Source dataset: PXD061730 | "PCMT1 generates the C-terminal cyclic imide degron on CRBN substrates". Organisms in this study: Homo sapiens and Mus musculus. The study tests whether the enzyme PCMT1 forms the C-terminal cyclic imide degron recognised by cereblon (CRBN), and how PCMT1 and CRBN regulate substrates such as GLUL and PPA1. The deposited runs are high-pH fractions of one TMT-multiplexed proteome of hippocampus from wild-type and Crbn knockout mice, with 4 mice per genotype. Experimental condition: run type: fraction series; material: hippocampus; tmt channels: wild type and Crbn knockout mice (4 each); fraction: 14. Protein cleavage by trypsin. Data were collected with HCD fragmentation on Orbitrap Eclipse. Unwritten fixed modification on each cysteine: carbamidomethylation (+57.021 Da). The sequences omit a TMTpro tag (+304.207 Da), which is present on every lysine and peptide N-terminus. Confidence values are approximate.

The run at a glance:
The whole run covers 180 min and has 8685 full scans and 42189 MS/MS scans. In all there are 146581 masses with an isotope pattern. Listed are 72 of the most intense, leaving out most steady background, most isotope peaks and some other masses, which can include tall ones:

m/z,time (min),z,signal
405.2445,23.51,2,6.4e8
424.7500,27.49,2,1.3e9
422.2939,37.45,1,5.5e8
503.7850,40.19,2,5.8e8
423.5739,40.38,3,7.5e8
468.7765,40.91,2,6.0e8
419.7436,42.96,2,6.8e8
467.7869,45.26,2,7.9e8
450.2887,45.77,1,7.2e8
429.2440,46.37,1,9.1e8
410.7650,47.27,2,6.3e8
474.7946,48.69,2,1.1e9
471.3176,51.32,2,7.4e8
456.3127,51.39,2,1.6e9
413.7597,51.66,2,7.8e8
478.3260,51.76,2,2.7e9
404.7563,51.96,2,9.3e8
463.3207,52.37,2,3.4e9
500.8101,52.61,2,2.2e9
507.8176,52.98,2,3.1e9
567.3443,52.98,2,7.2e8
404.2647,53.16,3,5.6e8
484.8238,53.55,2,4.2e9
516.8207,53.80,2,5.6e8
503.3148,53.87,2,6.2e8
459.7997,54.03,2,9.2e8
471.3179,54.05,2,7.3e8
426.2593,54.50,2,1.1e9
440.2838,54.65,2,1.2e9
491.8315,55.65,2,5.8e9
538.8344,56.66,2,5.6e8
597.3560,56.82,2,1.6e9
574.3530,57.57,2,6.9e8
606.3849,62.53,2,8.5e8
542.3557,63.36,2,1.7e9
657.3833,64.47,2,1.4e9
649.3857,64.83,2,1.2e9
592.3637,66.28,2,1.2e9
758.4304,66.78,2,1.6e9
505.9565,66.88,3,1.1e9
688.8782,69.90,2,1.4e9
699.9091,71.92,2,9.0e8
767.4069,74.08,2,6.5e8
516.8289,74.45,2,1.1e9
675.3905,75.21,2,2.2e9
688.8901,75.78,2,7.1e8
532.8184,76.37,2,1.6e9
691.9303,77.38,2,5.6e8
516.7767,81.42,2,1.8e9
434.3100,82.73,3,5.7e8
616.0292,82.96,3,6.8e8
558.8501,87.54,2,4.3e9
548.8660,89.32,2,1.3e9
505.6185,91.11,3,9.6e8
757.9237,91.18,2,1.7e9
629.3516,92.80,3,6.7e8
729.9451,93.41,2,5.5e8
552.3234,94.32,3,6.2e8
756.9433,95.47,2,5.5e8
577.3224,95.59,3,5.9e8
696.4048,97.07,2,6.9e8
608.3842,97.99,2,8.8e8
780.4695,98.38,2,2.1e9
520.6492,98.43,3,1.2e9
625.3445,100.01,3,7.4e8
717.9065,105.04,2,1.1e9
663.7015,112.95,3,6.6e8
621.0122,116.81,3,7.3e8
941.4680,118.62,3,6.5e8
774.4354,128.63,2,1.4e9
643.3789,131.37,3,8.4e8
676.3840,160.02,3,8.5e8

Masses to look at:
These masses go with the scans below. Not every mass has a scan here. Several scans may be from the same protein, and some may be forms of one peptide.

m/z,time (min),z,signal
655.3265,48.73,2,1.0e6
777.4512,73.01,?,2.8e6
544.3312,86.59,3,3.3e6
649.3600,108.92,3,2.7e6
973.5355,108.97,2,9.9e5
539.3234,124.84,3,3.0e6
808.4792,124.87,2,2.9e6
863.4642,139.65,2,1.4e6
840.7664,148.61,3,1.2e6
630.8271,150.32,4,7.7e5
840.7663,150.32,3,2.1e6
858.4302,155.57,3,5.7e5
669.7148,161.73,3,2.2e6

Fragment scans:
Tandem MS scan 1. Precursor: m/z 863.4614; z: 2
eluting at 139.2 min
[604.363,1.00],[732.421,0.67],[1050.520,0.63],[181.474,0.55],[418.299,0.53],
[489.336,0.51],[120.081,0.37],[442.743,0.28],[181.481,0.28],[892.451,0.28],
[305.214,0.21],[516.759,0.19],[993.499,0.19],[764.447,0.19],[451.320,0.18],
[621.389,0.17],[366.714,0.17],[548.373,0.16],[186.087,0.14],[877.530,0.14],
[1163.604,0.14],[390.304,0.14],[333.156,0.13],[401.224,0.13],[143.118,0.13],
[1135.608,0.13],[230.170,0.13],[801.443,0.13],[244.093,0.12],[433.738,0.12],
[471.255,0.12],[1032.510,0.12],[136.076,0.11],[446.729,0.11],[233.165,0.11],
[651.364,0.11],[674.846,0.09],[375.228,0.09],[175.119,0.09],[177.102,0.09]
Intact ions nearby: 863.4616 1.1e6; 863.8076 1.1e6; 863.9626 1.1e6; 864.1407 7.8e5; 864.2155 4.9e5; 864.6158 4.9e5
Best hit: LADQCTGLQGFLV (prob. 99%)
Protein: Tubulin alpha-1B chain (Tuba1b, P05213) (or a close relative)
Ions assigned: imm(F) 120.081; internal QG 186.087; internal DQ 244.093; tag ion 305.214; internal QGF 333.156; a1 390.304; b1 418.299; b2 489.336; b3 604.363; b4 732.421; b5 892.451; b6 993.499; b7-H2O 1032.510; b7 1050.520; a8 1135.608; b8 1163.604

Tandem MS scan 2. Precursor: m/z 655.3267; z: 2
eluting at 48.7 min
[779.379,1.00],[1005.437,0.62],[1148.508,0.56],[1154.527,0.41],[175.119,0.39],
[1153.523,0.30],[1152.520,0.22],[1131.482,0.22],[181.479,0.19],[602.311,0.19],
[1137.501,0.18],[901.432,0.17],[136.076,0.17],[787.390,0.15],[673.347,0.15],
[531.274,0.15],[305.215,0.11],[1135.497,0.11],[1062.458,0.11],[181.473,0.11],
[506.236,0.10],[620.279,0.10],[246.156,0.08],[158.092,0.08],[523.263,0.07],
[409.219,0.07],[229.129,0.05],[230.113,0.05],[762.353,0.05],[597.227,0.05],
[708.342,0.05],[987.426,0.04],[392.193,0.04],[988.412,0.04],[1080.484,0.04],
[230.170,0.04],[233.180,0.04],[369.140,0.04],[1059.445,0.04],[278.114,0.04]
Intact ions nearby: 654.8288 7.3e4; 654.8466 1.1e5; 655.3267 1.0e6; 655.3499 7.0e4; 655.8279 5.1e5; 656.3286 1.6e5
Best hit: ED(-18.01)AANNYAR (prob. 60%); alternatively E(-18.01)DAANNYAR (prob. 30%)
The site of the modification is ambiguous.
Protein: Tubulin alpha-1B chain (Tuba1b, P05213) (or a close relative)
Ions assigned, assuming the first: imm(Y) 136.076; y1-NH3 158.092; y1 175.119; y2-NH3 229.129; y2 246.156; internal NY 278.114; tag ion 305.215; y3-NH3 392.193; y3 409.219; y4-NH3 506.236; y4 523.263; b2 531.274; b3 602.311; y5-NH3 620.279; b4 673.347; y6 708.342; y7-NH3 762.353; y7 779.379; b5 787.390; b6 901.432

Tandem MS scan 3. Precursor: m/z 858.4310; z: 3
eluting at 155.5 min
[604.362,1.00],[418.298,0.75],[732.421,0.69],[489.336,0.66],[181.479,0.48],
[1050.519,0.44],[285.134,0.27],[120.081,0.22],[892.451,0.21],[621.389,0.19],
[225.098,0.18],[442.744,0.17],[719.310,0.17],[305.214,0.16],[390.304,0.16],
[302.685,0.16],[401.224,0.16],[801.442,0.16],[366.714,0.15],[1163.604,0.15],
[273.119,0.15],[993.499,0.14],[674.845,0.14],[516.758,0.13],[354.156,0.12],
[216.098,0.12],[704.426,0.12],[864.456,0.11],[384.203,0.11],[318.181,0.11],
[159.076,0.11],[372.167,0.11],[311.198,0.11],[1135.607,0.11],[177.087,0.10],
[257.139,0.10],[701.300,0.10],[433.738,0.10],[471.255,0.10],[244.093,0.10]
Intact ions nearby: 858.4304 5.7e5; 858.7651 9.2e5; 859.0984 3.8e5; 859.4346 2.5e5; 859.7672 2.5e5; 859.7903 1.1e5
Against scan 1, the neutral mass is about 847.36 Da heavier. The peaks in common include scan 1's b1, b2, b3, b4, b5, b6, b7 and b8.
Best hit: LADQCTGLQGFLVFHSFGGGTG (prob. 90%)
Protein: Tubulin alpha-1B chain (Tuba1b, P05213) (or a close relative)
Ions assigned: imm(F) 120.081; y2-H2O 159.076; y2 177.087; y3-H2O 216.098; internal HS 225.098; internal DQ 244.093; internal FH-CO 257.139; y4-H2O 273.119; internal FH 285.134; tag ion 305.214; internal GFL 318.181; internal FHS-H2O 354.156; internal FHS 372.167; internal VFH 384.203; a1 390.304; b1 418.298; b2 489.336; b3 604.362; y8-H2O 701.300; a4 704.426; y8 719.310; b4 732.421; a5 864.456; b5 892.451; b6 993.499; b7 1050.519; a8 1135.607; b8 1163.604

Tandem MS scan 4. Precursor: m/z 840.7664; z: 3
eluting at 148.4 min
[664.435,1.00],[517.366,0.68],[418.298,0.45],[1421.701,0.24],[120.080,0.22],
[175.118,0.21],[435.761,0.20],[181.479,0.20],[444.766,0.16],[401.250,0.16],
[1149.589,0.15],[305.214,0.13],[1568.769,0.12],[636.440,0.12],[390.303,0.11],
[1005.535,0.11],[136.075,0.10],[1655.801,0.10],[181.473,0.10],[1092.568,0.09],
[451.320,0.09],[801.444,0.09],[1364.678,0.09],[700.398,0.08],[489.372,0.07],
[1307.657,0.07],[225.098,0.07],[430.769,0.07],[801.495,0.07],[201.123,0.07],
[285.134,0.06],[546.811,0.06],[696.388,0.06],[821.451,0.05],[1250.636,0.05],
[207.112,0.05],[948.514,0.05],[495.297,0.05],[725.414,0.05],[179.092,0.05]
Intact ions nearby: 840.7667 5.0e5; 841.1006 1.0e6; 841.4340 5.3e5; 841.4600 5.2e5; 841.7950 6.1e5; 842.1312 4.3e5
Best hit: LVFHSFGGGTGSGFTSLLM(+15.99)ER (prob. 90%)
Protein: Tubulin alpha-1B chain (Tuba1b, P05213) (or a close relative)
Ions assigned: imm(F) 120.080; y1 175.118; internal SL 201.123; internal HS 225.098; internal FH 285.134; tag ion 305.214; a1 390.303; b4(2+) 401.250; b1 418.298; b5-H2O(2+) 435.761; b5(2+) 444.766; a2 489.372; b2 517.366; b7(2+) 546.811; a3 636.440; b3 664.435; y6-CH4SO 700.398; y7-CH4SO 801.444; b4 801.495; y8-CH4SO 948.514; y9-CH4SO 1005.535; y10-CH4SO 1092.568; y11-CH4SO 1149.589; y12-CH4SO 1250.636; y13-CH4SO 1307.657; y14-CH4SO 1364.678; y15-CH4SO 1421.701; y16-CH4SO 1568.769; y17-CH4SO 1655.801

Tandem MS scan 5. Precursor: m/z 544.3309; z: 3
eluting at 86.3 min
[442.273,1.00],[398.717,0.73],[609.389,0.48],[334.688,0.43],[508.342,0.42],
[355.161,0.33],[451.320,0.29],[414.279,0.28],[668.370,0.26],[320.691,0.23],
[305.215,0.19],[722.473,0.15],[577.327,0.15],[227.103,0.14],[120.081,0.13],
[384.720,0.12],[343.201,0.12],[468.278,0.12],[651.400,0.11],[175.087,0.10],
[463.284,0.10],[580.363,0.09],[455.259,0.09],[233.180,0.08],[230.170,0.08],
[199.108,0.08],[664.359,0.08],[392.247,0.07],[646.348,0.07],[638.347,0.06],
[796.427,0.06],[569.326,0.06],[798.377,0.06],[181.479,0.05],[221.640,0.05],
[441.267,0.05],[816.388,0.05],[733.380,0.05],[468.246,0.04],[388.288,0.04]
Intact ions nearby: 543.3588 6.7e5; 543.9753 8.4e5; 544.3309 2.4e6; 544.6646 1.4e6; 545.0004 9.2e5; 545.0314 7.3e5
Best hit: HPEQLITGK (prob. 99%)
Protein: Tubulin alpha-1B chain (Tuba1b, P05213) (or a close relative)
Ions assigned: internal PE-CO 199.108; b1(2+) 221.640; internal PE 227.103; tag ion 305.215; b3(2+) 334.688; internal PEQ 355.161; b4(2+) 398.717; a1 414.279; b1 442.273; y1 451.320; b5(2+) 455.259; internal PEQL 468.246; y2 508.342; y3 609.389; b3 668.370; y4 722.473; b4 796.427

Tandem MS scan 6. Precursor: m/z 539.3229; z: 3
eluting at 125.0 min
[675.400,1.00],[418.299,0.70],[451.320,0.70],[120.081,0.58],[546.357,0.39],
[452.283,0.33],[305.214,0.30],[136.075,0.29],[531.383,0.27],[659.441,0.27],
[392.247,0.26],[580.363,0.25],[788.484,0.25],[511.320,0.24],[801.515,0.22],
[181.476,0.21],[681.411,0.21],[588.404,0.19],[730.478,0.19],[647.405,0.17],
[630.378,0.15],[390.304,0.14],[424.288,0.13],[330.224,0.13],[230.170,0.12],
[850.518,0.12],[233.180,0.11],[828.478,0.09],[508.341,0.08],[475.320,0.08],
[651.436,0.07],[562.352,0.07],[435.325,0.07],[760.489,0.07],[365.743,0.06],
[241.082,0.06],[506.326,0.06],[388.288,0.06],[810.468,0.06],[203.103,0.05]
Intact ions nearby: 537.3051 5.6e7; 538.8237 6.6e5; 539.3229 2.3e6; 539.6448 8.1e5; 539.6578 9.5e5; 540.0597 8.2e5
Best hit: LQEIFTEK (prob. 99%)
Protein: Syntaxin-18 (Stx18, Q8VDS8)
Ions assigned: imm(F) 120.081; tag ion 305.214; a1 390.304; b1 418.299; y1 451.320; b2 546.357; y2-H2O 562.352; y2 580.363; a3 647.405; b3 675.400; y3 681.411; a4 760.489; b4 788.484; y4-H2O 810.468; y4 828.478

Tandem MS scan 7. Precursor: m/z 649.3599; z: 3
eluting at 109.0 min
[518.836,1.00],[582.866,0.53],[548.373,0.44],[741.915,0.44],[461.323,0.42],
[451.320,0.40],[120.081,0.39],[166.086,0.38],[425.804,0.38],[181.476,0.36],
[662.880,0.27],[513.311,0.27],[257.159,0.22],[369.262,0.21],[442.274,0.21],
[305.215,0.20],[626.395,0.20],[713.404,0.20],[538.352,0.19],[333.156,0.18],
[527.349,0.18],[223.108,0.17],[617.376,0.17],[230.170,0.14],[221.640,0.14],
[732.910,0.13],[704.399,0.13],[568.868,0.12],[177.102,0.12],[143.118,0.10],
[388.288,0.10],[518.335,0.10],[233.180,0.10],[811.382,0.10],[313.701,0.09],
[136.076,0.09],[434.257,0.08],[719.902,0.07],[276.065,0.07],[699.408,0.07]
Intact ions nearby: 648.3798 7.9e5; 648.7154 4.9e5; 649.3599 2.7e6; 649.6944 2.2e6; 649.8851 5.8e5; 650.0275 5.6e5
Best hit: KLADQCTGLQGF (prob. 99%)
Protein: Tubulin alpha-1B chain (Tuba1b, P05213) (or a close relative)
Ions assigned: imm(F) 120.081; y1 166.086; y2 223.108; tag ion 305.215; y3-H2O 333.156; b1(2+) 369.262; b2(2+) 425.804; b3(2+) 461.323; b4(2+) 518.836; b5(2+) 582.866; b6(2+) 662.880; b7-H2O(2+) 704.399; b7(2+) 713.404; b8-H2O(2+) 732.910; b8(2+) 741.915

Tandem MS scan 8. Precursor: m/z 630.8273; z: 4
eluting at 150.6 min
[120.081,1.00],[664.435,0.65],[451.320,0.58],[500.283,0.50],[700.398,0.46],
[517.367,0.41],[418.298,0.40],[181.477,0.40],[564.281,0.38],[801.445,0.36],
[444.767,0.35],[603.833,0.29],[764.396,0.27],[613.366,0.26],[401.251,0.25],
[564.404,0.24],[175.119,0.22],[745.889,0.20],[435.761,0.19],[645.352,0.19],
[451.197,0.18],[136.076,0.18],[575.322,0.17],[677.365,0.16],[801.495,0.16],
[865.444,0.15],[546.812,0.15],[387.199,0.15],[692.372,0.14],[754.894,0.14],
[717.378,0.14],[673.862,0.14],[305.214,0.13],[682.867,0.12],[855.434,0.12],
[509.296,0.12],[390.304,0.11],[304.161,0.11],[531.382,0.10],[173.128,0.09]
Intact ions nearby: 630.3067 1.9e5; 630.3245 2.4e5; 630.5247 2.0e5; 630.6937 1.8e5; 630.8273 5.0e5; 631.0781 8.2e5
The same neutral mass as scan 4, at another charge, but 2 min later. Shared peaks include scan 4's b1, b2, b3, b4, b4(2+), b5(2+), b7(2+) and y1.
Best hit: LVFHSFGGGTGSGFTSLLM(+15.99)ER (prob. 99%)
Protein: Tubulin alpha-1B chain (Tuba1b, P05213) (or a close relative)
Ions assigned: imm(F) 120.081; y1 175.119; y2 304.161; tag ion 305.214; y3-CH4SO 387.199; a1 390.304; b4(2+) 401.251; b1 418.298; b5-H2O(2+) 435.761; b5(2+) 444.767; y3 451.197; y4-CH4SO 500.283; b6-H2O(2+) 509.296; b2 517.367; b7(2+) 546.812; y4 564.281; b8(2+) 575.322; b9(2+) 603.833; y5-CH4SO 613.366; b10-H2O(2+) 645.352; b3 664.435; b11-H2O(2+) 673.862; y5 677.365; b11(2+) 682.867; y6-CH4SO 700.398; b12-H2O(2+) 717.378; b13-H2O(2+) 745.889; b13(2+) 754.894; y6 764.396; y7-CH4SO 801.445; b4 801.495; y7 865.444

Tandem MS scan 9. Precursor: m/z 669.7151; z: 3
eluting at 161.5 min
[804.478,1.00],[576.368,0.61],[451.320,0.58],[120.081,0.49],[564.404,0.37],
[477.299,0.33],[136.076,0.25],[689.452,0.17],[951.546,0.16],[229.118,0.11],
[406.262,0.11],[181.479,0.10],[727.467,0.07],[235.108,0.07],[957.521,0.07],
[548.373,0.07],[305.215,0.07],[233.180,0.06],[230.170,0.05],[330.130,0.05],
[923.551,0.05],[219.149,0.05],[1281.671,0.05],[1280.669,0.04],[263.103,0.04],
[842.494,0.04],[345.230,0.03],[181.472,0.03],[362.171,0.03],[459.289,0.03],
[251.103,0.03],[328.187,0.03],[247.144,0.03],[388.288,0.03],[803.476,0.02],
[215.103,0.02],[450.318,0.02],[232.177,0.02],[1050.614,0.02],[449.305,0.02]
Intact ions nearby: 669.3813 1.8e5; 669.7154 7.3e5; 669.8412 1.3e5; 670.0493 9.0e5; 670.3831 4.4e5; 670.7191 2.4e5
Best hit: TAVLDFVDDYLK (prob. 99%)
Protein: Syntaxin-18 (Stx18, Q8VDS8)
Ions assigned: imm(F) 120.081; imm(Y) 136.076; internal VD 215.103; internal FV-CO 219.149; internal LD 229.118; internal DF-CO 235.108; internal FV 247.144; internal DF 263.103; tag ion 305.215; internal VLD 328.187; internal VDD 330.130; internal DFV 362.171; b1 406.262; a2 449.305; y1 451.320; b2-H2O 459.289; b2 477.299; a3 548.373; y2 564.404; b3 576.368; b4 689.452; y3 727.467; b5 804.478; y4 842.494; a6 923.551; b6 951.546; y5 957.521; b7 1050.614; b9 1280.669; b9 iso1 1281.671

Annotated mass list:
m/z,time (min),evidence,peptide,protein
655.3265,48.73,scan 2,ED(-18.01)AANNYAR (site uncertain),Tuba1b (or a close relative)
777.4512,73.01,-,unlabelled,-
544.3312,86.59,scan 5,HPEQLITGK,Tuba1b (or a close relative)
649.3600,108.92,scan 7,KLADQCTGLQGF,Tuba1b (or a close relative)
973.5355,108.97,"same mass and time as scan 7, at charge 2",KLADQCTGLQGF,Tuba1b (or a close relative)
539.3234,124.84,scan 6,LQEIFTEK,Stx18
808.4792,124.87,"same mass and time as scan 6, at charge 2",LQEIFTEK,Stx18
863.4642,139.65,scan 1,LADQCTGLQGFLV,Tuba1b (or a close relative)
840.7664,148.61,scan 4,LVFHSFGGGTGSGFTSLLM(+15.99)ER,Tuba1b (or a close relative)
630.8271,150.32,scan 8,LVFHSFGGGTGSGFTSLLM(+15.99)ER,Tuba1b (or a close relative)
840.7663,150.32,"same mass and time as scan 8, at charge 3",LVFHSFGGGTGSGFTSLLM(+15.99)ER,Tuba1b (or a close relative)
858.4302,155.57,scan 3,LADQCTGLQGFLVFHSFGGGTG,Tuba1b (or a close relative)
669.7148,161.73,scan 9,TAVLDFVDDYLK,Stx18

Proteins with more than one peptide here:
- Scans 1, 2, 3, 4, 5, 7 and 8: 6 peptides of Tubulin alpha-1B chain (Tuba1b, P05213). These scans cover residues 88-105 and 124-156 of its 451 residues. Each could also come from a close relative.
- Scans 6 and 9: 2 peptides of Syntaxin-18 (Stx18, Q8VDS8). These scans cover residues 132-143 and 265-272 of its 334 residues.